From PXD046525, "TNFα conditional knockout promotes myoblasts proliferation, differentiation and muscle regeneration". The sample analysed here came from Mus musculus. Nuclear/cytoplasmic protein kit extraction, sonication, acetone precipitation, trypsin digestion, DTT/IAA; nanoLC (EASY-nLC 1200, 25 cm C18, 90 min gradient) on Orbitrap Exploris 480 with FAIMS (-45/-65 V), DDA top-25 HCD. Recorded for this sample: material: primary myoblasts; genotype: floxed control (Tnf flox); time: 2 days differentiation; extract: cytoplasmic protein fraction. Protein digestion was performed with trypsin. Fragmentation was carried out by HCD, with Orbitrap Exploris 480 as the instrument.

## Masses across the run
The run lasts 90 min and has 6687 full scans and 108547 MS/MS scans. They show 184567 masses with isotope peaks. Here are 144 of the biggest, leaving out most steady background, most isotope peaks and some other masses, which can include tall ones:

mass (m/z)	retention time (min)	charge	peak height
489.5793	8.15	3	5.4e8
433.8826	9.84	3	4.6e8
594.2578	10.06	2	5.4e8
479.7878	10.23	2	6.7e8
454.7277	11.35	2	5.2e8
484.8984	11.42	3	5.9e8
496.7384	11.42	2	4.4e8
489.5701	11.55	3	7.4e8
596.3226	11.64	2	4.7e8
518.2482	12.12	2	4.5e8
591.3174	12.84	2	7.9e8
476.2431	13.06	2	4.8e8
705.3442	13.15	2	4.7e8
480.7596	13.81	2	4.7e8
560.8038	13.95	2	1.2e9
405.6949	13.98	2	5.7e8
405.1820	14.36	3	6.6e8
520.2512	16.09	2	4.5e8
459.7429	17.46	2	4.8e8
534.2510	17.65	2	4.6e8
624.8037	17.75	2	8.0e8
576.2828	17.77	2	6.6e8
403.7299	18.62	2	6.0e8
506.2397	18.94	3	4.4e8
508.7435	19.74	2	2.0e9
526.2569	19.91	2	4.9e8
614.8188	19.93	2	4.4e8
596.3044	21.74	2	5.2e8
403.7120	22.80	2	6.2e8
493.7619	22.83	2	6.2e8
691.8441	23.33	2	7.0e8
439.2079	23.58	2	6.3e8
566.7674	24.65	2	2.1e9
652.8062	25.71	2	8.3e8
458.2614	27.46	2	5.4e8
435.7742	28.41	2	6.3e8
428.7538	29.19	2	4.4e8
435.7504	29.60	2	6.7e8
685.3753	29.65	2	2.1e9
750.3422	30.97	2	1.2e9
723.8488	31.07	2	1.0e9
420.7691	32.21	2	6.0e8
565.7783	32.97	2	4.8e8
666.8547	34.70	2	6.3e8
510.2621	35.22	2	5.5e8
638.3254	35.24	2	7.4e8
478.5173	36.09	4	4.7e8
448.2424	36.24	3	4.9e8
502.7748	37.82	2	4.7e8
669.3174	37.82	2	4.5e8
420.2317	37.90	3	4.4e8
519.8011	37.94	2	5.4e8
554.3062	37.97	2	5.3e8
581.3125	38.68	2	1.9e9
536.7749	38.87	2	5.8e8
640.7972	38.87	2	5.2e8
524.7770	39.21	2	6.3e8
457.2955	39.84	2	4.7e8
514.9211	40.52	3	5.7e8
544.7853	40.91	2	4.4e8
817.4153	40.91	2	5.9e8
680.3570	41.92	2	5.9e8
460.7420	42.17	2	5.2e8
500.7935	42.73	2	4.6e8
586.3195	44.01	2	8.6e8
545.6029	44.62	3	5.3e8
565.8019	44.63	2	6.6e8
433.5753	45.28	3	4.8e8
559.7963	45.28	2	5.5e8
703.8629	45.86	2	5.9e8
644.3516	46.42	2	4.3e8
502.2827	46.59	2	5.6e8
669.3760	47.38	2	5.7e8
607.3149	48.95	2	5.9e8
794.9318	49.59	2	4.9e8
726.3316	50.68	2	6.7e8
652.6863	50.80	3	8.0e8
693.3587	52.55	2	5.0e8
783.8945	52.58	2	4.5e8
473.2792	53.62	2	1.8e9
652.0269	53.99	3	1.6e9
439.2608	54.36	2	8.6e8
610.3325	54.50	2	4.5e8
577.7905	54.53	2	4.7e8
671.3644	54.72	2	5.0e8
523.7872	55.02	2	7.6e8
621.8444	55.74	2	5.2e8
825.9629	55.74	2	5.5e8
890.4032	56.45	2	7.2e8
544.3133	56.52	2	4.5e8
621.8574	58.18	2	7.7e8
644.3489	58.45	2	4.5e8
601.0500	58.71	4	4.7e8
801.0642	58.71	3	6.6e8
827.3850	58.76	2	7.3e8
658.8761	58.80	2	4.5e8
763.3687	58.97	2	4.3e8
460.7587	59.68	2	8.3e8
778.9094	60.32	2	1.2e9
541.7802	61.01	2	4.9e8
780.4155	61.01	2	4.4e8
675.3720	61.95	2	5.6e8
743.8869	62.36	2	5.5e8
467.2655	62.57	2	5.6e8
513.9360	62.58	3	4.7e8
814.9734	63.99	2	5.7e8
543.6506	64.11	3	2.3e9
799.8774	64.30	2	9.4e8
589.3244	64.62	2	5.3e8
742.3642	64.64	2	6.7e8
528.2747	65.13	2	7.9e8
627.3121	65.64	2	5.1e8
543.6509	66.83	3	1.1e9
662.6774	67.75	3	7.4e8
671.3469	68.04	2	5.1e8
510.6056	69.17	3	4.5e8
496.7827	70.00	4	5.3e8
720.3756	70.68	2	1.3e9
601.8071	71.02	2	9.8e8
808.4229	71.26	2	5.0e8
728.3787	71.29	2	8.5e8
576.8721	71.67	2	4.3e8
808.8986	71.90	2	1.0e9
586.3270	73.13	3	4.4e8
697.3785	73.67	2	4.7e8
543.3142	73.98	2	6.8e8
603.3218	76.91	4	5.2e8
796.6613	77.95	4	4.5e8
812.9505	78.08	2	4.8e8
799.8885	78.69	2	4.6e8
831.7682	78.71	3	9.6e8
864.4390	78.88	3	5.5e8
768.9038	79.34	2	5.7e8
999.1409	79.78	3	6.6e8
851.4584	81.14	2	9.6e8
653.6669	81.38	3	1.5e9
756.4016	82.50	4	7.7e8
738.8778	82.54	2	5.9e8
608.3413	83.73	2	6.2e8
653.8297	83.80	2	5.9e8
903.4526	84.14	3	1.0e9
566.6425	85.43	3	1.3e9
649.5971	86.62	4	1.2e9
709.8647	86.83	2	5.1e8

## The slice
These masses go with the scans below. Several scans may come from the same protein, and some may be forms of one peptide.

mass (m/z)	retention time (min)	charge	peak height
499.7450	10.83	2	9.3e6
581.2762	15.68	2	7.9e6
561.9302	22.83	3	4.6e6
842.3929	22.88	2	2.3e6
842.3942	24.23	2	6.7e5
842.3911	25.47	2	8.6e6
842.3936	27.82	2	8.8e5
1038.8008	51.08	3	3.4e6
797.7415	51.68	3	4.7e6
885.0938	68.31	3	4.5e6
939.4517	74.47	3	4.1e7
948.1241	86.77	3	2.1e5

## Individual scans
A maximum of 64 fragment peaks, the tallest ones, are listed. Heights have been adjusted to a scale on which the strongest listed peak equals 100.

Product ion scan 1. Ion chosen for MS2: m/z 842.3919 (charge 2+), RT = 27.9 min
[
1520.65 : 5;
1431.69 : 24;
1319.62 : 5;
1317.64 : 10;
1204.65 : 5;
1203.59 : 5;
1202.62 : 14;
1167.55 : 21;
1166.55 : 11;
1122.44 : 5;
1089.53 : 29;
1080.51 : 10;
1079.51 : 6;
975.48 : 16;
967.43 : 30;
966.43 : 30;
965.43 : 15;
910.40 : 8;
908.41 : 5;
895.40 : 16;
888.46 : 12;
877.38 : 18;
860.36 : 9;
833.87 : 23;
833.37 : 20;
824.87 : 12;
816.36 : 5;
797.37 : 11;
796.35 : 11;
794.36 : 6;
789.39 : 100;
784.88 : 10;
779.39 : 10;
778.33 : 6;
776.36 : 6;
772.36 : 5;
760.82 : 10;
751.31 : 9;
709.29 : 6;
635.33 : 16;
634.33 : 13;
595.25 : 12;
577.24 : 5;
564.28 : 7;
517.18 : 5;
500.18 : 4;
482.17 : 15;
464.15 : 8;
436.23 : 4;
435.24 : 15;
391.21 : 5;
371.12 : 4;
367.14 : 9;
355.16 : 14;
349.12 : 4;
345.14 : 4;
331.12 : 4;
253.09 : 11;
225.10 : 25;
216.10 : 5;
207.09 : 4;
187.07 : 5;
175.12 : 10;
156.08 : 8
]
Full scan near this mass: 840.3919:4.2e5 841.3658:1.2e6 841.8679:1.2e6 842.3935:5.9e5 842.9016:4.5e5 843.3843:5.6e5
Fragment annotation:
* 175.12 = y1
* 435.24 = y3
* 564.28 = y4
* 789.39 = y6
* 888.46 = y7
* 975.48 = y8
* 1089.53 = y9
* 1202.62 = y10
* 1317.64 = y11
* 1431.69 = y12
* 784.88 = y13^2
* 253.09 = b2
* 367.14 = b3
* 482.17 = b4
* 595.25 = b5
* 709.29 = b6
* 895.40 = b8
* 772.36 = y6-NH3
* 776.36 = y13-NH3^2
* 349.12 = b3-H2O
* 464.15 = b4-H2O
* 577.24 = b5-H2O
* 877.38 = b8-H2O
* 225.10 = a2
* 833.37 = prec-H2O^2
* 833.87 = prec-NH3^2
* 355.16 = PQE internal
Top hit: N[Deamidated]HNDLNSVPQEPYR
Estimated probability: 99%
Other possibilities: none

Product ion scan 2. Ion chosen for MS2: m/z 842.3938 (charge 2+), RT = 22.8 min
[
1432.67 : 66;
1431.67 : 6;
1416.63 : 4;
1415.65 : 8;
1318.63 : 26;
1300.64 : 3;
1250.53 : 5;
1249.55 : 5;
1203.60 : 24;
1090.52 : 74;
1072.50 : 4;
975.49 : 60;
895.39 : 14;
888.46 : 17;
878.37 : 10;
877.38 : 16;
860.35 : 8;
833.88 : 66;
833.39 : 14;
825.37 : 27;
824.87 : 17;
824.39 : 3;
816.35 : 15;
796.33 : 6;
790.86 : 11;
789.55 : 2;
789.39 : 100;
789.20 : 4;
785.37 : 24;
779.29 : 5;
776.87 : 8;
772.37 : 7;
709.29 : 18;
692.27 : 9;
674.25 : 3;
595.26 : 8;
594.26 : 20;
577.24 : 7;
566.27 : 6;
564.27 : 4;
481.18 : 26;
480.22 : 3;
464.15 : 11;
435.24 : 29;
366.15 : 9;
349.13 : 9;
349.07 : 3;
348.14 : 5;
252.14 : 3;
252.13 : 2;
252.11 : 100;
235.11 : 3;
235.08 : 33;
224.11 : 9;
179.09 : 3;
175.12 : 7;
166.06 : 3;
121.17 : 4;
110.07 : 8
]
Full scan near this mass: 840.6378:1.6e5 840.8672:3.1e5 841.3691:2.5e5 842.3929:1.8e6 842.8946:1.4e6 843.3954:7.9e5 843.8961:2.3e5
Same precursor as scan 1, but 5 min earlier. A modification may sit on another residue here, which would move the fragments between the two sites. The peaks in common include that scan's b6, b8, y1, y3, y4, y6, y7 and y8.
Fragment annotation:
* 175.12 = y1
* 435.24 = y3
* 564.27 = y4
* 789.39 = y6
* 888.46 = y7
* 975.49 = y8
* 1090.52 = y9
* 1203.60 = y10
* 1318.63 = y11
* 1432.67 = y12
* 785.37 = y13^2
* 252.11 = b2
* 366.15 = b3
* 481.18 = b4
* 594.26 = b5
* 709.29 = b6
* 796.33 = b7
* 895.39 = b8
* 1249.55 = b11
* 772.37 = y6-NH3
* 1072.50 = y9-H2O
* 1415.65 = y12-NH3
* 235.08 = b2-NH3
* 348.14 = b3-H2O
* 349.13 = b3-NH3
* 464.15 = b4-NH3
* 577.24 = b5-NH3
* 692.27 = b6-NH3
* 877.38 = b8-H2O
* 878.37 = b8-NH3
* 224.11 = a2
* 566.27 = a5
* 833.39 = prec-H2O^2
* 833.88 = prec-NH3^2
* 110.07 = Imm-H
Top hit: NHNDLN[Deamidated]SVPQEPYR
Estimated probability: 99%
Other possibilities: none

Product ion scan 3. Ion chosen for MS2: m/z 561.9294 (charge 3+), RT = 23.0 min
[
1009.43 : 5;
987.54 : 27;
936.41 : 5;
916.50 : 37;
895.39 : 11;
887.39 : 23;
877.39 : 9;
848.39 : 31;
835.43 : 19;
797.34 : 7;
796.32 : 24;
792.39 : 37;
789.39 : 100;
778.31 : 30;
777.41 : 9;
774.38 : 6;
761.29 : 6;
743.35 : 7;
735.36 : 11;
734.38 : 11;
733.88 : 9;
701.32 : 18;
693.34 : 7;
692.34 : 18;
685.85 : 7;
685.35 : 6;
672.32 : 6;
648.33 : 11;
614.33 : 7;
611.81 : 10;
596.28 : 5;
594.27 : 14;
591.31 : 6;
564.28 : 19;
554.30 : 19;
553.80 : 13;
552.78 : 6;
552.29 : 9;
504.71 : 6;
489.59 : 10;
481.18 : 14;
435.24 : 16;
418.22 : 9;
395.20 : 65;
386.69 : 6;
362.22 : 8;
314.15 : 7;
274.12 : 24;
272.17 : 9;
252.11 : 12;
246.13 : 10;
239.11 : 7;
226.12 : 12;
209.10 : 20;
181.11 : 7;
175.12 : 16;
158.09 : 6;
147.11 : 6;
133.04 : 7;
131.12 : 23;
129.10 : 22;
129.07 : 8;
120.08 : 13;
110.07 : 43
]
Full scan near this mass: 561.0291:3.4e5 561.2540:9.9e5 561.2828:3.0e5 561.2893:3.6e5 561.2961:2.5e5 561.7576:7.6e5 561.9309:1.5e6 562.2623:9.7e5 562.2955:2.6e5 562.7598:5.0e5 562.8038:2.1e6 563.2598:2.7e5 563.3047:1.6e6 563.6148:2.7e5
The same neutral mass as scan 1, at another charge, but 5 min earlier. A modification may sit on another residue here, which would move the fragments between the two sites. Shared peaks include scan 1's b8, y1, y3, y4 and y6.
Fragment annotation:
* 175.12 = y1
* 435.24 = y3
* 564.28 = y4
* 692.34 = y5
* 789.39 = y6
* 395.20 = y6^2
* 252.11 = b2
* 481.18 = b4
* 594.27 = b5
* 796.32 = b7
* 895.39 = b8
* 158.09 = y1-NH3
* 386.69 = y6-NH3^2
* 778.31 = b7-H2O
* 877.39 = b8-H2O
* 226.12 = PQ internal
* 110.07 = Imm-H
Top hit: NHNDLN[Deamidated]SVPQEPYR
Estimated probability: 95%
Other possibilities: none

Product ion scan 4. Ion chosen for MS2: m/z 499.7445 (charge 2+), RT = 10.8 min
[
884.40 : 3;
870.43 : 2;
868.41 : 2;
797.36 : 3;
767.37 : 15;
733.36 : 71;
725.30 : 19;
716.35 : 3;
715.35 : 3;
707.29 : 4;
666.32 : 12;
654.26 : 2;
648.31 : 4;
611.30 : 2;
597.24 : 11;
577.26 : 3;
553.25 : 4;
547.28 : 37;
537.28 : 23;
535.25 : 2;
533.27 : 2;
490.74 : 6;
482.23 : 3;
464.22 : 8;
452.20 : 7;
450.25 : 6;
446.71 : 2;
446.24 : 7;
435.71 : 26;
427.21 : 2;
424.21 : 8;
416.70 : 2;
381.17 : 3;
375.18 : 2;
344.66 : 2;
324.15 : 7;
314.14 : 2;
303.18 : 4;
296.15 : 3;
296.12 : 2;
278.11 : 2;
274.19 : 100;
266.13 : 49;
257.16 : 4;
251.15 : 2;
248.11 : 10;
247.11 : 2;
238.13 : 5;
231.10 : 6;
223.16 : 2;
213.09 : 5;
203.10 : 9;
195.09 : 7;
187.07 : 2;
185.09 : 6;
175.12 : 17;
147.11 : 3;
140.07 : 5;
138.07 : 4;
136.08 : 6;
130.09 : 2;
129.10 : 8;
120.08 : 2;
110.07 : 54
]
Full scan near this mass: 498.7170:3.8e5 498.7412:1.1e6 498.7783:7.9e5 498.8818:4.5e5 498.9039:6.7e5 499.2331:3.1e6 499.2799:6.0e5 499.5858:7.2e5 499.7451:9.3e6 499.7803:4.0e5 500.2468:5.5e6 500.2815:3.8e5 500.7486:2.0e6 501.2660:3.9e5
Fragment annotation:
* 175.12 = y1
* 274.19 = y2
* 446.24 = y4
* 547.28 = y5
* 733.36 = y6
* 870.43 = y7
* 435.71 = y7^2
* 464.22 = y8^2
* 266.13 = b3
* 452.20 = b4
* 553.25 = b5
* 725.30 = b7
* 257.16 = y2-NH3
* 715.35 = y6-H2O
* 248.11 = b3-H2O
* 535.25 = b5-H2O
* 707.29 = b7-H2O
* 238.13 = a3
* 424.21 = a4
* 490.74 = prec-H2O^2
* 296.15 = HW-CO internal
* 324.15 = HW internal
* 381.17 = GHW internal
* 110.07 = Imm-H
Top hit: AGHWTGDVR
Estimated probability: 99%
Other possibilities: none

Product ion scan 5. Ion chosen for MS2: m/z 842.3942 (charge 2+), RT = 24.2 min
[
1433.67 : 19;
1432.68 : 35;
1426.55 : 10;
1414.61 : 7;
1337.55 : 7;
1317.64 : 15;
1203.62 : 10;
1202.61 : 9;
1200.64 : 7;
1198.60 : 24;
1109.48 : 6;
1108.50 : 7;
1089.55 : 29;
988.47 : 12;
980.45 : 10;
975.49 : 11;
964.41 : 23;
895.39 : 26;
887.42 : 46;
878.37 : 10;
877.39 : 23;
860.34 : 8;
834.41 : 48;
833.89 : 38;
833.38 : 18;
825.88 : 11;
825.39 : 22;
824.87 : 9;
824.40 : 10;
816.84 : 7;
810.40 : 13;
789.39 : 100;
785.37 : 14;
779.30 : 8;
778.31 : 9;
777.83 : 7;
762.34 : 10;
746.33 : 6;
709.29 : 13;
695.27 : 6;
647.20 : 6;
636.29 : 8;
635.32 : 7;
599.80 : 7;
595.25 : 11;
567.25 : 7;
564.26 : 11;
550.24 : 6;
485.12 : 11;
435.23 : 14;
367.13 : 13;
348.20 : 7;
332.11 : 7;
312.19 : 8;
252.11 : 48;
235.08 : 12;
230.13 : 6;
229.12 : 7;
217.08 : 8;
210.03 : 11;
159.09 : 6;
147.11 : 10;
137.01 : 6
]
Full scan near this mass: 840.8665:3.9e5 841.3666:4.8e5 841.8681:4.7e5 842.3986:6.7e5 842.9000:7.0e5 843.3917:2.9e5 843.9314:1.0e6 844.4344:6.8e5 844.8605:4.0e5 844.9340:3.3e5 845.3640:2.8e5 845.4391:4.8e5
Same precursor as scan 2. A modification may sit on another residue here, which would move the fragments between the two sites. The peaks in common include scan 2's b2, b6, b8, y3, y6, y8, y12 and y13^2.
Fragment annotation:
* 435.23 = y3
* 789.39 = y6
* 975.49 = y8
* 1089.55 = y9
* 1202.61 = y10
* 1317.64 = y11
* 1432.68 = y12
* 785.37 = y13^2
* 252.11 = b2
* 367.13 = b3
* 595.25 = b5
* 709.29 = b6
* 895.39 = b8
* 235.08 = b2-NH3
* 778.31 = b7-H2O
* 779.30 = b7-NH3
* 877.39 = b8-H2O
* 878.37 = b8-NH3
* 746.33 = b13-H2O^2
* 833.38 = prec-H2O^2
* 833.89 = prec-NH3^2
* 229.12 = DL internal
* 1203.62 = y10 13C
Top hit: NHN[Deamidated]DLNSVPQEPYR
Estimated probability: 99%
Other possibilities: none

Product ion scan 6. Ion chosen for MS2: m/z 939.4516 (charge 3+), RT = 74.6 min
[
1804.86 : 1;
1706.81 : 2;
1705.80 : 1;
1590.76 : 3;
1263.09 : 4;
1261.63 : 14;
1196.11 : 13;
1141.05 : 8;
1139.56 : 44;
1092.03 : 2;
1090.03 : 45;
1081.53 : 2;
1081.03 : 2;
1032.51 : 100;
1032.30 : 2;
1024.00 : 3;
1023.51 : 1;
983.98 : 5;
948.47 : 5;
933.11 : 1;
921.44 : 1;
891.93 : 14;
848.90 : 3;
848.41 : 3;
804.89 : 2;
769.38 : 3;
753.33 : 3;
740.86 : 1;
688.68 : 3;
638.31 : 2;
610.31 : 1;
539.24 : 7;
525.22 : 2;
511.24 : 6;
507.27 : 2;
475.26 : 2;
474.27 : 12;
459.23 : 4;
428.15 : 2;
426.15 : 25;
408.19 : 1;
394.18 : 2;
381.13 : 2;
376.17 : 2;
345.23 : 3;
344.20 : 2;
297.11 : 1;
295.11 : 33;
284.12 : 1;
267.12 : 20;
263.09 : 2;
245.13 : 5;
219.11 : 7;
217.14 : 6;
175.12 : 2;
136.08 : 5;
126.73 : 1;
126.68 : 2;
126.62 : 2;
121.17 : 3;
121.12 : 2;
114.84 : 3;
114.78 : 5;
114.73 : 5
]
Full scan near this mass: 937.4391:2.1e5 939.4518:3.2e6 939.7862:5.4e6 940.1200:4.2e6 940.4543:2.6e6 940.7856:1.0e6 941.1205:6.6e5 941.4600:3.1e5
Fragment annotation:
* 175.12 = y1
* 345.23 = y3
* 474.27 = y4
* 740.86 = y13^2
* 769.38 = y14^2
* 804.89 = y15^2
* 848.41 = y16^2
* 891.93 = y17^2
* 948.47 = y18^2
* 983.98 = y19^2
* 1032.51 = y20^2
* 1090.03 = y21^2
* 1139.56 = y22^2
* 1196.11 = y23^2
* 1261.63 = y24^2
* 295.11 = b2
* 426.15 = b3
* 539.24 = b4
* 638.31 = b5
* 753.33 = b6
* 1590.76 = y15-H2O
* 1023.51 = y20-H2O^2
* 1081.03 = y21-H2O^2
* 1081.53 = y21-NH3^2
* 1024.00 = b20-H2O^2
* 267.12 = a2
* 511.24 = a4
* 610.31 = a5
* 217.14 = MI-CO internal
* 245.13 = MI internal
* 263.09 = MM internal
* 284.12 = DPA internal
* 344.20 = MIV internal
* 376.17 = MMI internal
* 459.23 = MIVD internal
* 136.08 = Imm-Y
Top hit: YMMIVDPAISSAGPAGSYRPYDEGLR
Estimated probability: 99%
Other possibilities: none

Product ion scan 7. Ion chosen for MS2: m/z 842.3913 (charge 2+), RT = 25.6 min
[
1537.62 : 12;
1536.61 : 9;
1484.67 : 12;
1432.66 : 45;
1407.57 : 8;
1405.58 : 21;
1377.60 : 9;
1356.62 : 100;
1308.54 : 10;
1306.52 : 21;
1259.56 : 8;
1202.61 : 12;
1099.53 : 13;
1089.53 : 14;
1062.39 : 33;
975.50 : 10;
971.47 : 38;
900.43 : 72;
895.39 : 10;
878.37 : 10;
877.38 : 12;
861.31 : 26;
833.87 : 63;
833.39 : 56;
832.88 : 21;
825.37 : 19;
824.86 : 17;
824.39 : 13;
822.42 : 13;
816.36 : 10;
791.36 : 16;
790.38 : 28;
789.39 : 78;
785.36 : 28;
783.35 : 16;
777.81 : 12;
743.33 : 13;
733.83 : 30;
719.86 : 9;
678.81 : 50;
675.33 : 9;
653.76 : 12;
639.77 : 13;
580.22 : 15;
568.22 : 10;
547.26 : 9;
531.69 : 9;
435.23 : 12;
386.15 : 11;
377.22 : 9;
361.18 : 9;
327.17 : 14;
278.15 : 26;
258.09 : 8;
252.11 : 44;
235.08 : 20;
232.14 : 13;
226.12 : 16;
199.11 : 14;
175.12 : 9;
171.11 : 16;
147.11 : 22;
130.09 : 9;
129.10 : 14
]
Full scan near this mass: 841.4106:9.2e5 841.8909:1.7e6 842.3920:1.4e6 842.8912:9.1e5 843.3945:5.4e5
The same precursor as scan 1, but 2 min earlier. A modification may sit on another residue here, which would move the fragments between the two sites. Shared peaks include scan 1's b8, y1, y3, y6, y8, y9 and y10.
Fragment annotation:
* 175.12 = y1
* 435.23 = y3
* 789.39 = y6
* 975.50 = y8
* 1089.53 = y9
* 1202.61 = y10
* 1432.66 = y12
* 785.36 = y13^2
* 252.11 = b2
* 895.39 = b8
* 235.08 = b2-NH3
* 877.38 = b8-H2O
* 878.37 = b8-NH3
* 833.87 = prec-NH3^2
Top hit: NHN[Deamidated]DLNSVPQEPYR
Estimated probability: 98%
Other possibilities: none

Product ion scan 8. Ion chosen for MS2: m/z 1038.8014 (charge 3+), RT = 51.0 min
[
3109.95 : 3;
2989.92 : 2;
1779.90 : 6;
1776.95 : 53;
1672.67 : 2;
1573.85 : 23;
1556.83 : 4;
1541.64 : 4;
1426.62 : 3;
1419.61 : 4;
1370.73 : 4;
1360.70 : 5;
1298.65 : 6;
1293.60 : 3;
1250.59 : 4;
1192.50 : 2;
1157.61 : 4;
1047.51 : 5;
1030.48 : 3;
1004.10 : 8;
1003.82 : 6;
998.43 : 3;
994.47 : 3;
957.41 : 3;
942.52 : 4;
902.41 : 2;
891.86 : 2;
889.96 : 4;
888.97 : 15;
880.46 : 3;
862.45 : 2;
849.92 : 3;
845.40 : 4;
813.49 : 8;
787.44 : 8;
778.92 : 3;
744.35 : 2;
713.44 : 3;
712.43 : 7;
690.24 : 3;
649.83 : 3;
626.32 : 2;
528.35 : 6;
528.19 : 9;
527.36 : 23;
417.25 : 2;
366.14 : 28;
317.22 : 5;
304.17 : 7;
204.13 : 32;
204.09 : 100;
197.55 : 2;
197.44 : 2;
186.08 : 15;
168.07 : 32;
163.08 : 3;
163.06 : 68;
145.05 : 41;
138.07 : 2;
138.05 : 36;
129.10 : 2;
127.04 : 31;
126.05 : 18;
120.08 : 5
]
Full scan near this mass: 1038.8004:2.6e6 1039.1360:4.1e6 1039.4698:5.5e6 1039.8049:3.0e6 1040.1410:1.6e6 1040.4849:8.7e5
Fragment annotation:
* 204.13 = y2
* 317.22 = y3
* 527.36 = y5
* 712.43 = y7
* 813.49 = y8
* 942.52 = y9
* 1157.61 = y11
* 304.17 = b3
* 417.25 = b4
* 1047.51 = b10
* 1370.73 = b13
* 744.35 = b7-NH3
* 845.40 = b8-NH3
* 1030.48 = b10-NH3
* 129.10 = a2
* 138.05 = ox HexNAc fragment
* 168.07 = ox HexNAc-2H2O
* 186.08 = ox HexNAc-H2O
* 204.09 = ox HexNAc
* 366.14 = ox HexHexNAc
* 528.19 = ox Hex2HexNAc
* 787.44 = Y0^2
* 888.97 = Y1^2
* 1573.85 = Y0
* 1776.95 = Y1
* 120.08 = Imm-F
Top hit: GVFITN[Glycan:HexNAc2Hex7]ETGQPLIGK
Estimated probability: 90%
Other possibilities: none

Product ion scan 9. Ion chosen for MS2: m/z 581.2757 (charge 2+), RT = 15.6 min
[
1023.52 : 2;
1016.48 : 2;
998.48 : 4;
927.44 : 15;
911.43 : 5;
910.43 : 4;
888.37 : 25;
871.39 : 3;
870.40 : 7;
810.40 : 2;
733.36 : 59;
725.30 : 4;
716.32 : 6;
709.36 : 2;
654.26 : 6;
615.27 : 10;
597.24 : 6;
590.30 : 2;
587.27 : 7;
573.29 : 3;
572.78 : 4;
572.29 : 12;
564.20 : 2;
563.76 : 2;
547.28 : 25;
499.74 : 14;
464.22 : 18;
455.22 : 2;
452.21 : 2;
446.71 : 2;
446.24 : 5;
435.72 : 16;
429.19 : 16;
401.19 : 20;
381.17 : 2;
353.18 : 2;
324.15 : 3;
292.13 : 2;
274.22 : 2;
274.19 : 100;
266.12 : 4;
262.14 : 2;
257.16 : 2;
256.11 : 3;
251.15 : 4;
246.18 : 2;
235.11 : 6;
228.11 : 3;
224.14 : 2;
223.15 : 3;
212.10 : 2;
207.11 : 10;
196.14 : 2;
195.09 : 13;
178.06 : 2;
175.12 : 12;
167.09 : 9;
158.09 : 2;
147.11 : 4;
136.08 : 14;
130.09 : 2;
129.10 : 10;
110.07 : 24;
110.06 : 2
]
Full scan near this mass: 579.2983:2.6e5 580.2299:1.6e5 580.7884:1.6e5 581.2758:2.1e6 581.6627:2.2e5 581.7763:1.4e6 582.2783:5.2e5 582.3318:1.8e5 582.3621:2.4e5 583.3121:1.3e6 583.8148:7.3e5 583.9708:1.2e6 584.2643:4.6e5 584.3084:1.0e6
Compared with scan 4, the neutral mass is about 163.06 Da heavier. Shared peaks include scan 4's y1, y2, y4, y5, y6, y7^2 and y8^2. Shifted by that mass: scan 4's b3 to 429.19 (b4 here), b4 to 615.27 (b5 here), b5 to 716.32 (b6 here), b7 to 888.37 (b8 here).
Fragment annotation:
* 175.12 = y1
* 274.19 = y2
* 446.24 = y4
* 547.28 = y5
* 733.36 = y6
* 435.72 = y7^2
* 927.44 = y8
* 464.22 = y8^2
* 998.48 = y9
* 499.74 = y9^2
* 235.11 = b2
* 292.13 = b3
* 429.19 = b4
* 615.27 = b5
* 716.32 = b6
* 888.37 = b8
* 158.09 = y1-NH3
* 257.16 = y2-NH3
* 455.22 = y8-H2O^2
* 207.11 = a2
* 401.19 = a4
* 587.27 = a5
* 167.09 = GH-CO internal
* 195.09 = GH internal
* 266.12 = AGH internal
* 324.15 = HW internal
* 381.17 = GHW internal
* 452.21 = AGHW internal
* 110.07 = Imm-H
* 136.08 = Imm-Y
Top hit: YAGHWTGDVR
Estimated probability: 99%
Other possibilities: none

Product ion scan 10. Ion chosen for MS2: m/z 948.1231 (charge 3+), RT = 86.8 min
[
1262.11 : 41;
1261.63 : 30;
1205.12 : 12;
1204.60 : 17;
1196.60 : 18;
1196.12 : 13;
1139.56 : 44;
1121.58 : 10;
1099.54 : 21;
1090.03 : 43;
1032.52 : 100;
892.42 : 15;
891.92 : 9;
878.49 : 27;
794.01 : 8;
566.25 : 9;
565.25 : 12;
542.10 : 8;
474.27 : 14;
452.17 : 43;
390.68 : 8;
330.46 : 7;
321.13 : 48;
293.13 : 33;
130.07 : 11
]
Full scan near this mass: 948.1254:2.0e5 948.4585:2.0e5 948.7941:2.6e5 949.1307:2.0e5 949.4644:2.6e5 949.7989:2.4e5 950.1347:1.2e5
Fragment annotation:
* 474.27 = y4
* 891.92 = y17^2
* 1032.52 = y20^2
* 1090.03 = y21^2
* 1139.56 = y22^2
* 1196.12 = y23^2
* 1261.63 = y24^2
* 321.13 = b2
* 452.17 = b3
* 565.25 = b4
* 293.13 = a2
* 892.42 = y17^2 13C
Top hit: [Delta:H(2)C(2)]-YMMIVDPAISSAGPAGSYRPYDEGLR
Estimated probability: 40%
Other possibilities: none

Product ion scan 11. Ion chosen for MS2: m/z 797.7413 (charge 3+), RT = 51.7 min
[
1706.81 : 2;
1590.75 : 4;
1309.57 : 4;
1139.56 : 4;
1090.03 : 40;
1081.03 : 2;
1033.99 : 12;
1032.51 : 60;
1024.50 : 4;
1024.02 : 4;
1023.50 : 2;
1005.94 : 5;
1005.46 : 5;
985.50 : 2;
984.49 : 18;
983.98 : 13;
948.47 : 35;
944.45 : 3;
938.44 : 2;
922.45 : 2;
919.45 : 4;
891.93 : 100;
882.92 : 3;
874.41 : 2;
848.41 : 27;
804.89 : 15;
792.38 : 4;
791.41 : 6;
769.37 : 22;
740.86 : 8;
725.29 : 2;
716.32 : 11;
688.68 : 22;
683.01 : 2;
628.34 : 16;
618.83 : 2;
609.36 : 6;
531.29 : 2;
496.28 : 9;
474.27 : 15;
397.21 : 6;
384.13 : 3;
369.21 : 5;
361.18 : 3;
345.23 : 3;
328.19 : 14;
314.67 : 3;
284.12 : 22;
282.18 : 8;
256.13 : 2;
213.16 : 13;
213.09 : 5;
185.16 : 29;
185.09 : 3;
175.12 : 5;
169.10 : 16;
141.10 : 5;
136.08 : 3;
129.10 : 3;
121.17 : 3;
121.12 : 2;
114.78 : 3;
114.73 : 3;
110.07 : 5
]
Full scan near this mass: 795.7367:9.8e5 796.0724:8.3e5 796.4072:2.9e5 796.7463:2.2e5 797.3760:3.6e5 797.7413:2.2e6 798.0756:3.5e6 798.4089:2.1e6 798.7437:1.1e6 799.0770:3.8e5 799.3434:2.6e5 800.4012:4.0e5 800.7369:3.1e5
Relative to scan 6, the neutral mass is about 425.13 Da lighter. Recurring here: scan 6's y15^2, y16^2, y17^2, y18^2, y19^2, y20^2, y21^2 and y22^2.
Fragment annotation:
* 175.12 = y1
* 345.23 = y3
* 474.27 = y4
* 740.86 = y13^2
* 769.37 = y14^2
* 804.89 = y15^2
* 848.41 = y16^2
* 891.93 = y17^2
* 948.47 = y18^2
* 983.98 = y19^2
* 1032.51 = y20^2
* 688.68 = y20^3
* 1090.03 = y21^2
* 1139.56 = y22^2
* 213.16 = b2
* 328.19 = b3
* 496.28 = b5
* 609.36 = b6
* 882.92 = y17-H2O^2
* 1023.50 = y20-H2O^2
* 185.16 = a2
* 141.10 = PA-CO internal
* 169.10 = PA internal
* 185.09 = DP-CO internal
* 213.09 = DP internal
* 282.18 = PAI internal
* 284.12 = DPA internal
* 369.21 = PAIS internal
* 397.21 = DPAI internal
* 136.08 = Imm-Y
* 984.49 = y19^2 13C
Top hit: IVDPAISSAGPAGSYRPYDEGLR
Estimated probability: 99%
Other possibilities: none

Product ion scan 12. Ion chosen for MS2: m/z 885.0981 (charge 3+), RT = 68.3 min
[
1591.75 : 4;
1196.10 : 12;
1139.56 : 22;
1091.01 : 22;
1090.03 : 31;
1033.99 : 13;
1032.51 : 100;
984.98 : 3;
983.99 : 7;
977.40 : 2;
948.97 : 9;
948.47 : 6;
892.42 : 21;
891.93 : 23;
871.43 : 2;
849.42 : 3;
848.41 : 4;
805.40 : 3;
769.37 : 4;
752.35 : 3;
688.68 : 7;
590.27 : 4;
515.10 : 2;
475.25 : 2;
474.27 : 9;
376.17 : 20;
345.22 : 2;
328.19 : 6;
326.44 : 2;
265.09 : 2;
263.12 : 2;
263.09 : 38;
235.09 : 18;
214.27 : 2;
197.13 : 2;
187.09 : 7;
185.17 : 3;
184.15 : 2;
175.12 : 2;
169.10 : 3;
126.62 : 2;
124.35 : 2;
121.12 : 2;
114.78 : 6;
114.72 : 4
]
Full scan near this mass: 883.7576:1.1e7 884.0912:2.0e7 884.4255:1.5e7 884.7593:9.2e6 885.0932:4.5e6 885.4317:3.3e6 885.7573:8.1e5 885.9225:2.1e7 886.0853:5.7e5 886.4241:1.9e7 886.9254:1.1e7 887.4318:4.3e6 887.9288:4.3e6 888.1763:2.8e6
Relative to scan 6, this peptide measures about 163.06 Da lighter. Recurring here: that scan's y16^2, y17^2, y18^2, y19^2, y20^2, y21^2, y22^2 and y23^2. Moved by the same mass: that scan's b3 to 263.09 (b2 here), b4 to 376.17 (b3 here), b5 to 475.25 (b4 here), b6 to 590.27 (b5 here).
Fragment annotation:
* 175.12 = y1
* 345.22 = y3
* 474.27 = y4
* 752.35 = y6
* 849.42 = y7
* 769.37 = y14^2
* 848.41 = y16^2
* 891.93 = y17^2
* 948.47 = y18^2
* 983.99 = y19^2
* 1032.51 = y20^2
* 1090.03 = y21^2
* 1139.56 = y22^2
* 1196.10 = y23^2
* 263.09 = b2
* 376.17 = b3
* 475.25 = b4
* 590.27 = b5
* 871.43 = b8
* 1591.75 = y15-NH3
* 235.09 = a2
* 169.10 = PA internal
* 328.19 = IVD internal
* 948.97 = y18^2 13C
Top hit: MMIVDPAISSAGPAGSYRPYDEGLR
Estimated probability: 99%
Other possibilities: none

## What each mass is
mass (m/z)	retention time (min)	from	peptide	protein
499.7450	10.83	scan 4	AGHWTGDVR	Gaa
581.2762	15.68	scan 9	YAGHWTGDVR	Gaa
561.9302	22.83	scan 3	NHNDLN[Deamidated]SVPQEPYR	Gaa
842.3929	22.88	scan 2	NHNDLN[Deamidated]SVPQEPYR	Gaa
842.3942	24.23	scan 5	NHN[Deamidated]DLNSVPQEPYR	Gaa
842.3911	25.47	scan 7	NHN[Deamidated]DLNSVPQEPYR	Gaa
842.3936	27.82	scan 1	N[Deamidated]HNDLNSVPQEPYR	Gaa
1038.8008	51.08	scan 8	GVFITN[Glycan:HexNAc2Hex7]ETGQPLIGK	Gaa
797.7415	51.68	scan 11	IVDPAISSAGPAGSYRPYDEGLR	Gaa
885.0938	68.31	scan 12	MMIVDPAISSAGPAGSYRPYDEGLR	Gaa
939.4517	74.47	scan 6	YMMIVDPAISSAGPAGSYRPYDEGLR	Gaa
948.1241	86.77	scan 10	[Delta:H(2)C(2)]-YMMIVDPAISSAGPAGSYRPYDEGLR (only a guess)	Gaa, if the peptide is right

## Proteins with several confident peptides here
- Scans 1, 2, 3, 4, 5, 6, 7, 8, 9, 11 and 12: 7 peptides of Lysosomal alpha-glucosidase (Gaa, P70699). These scans cover residues 438-463, 465-479, 609-618 and 673-686 of its 953 residues. Scan 10 may belong here too.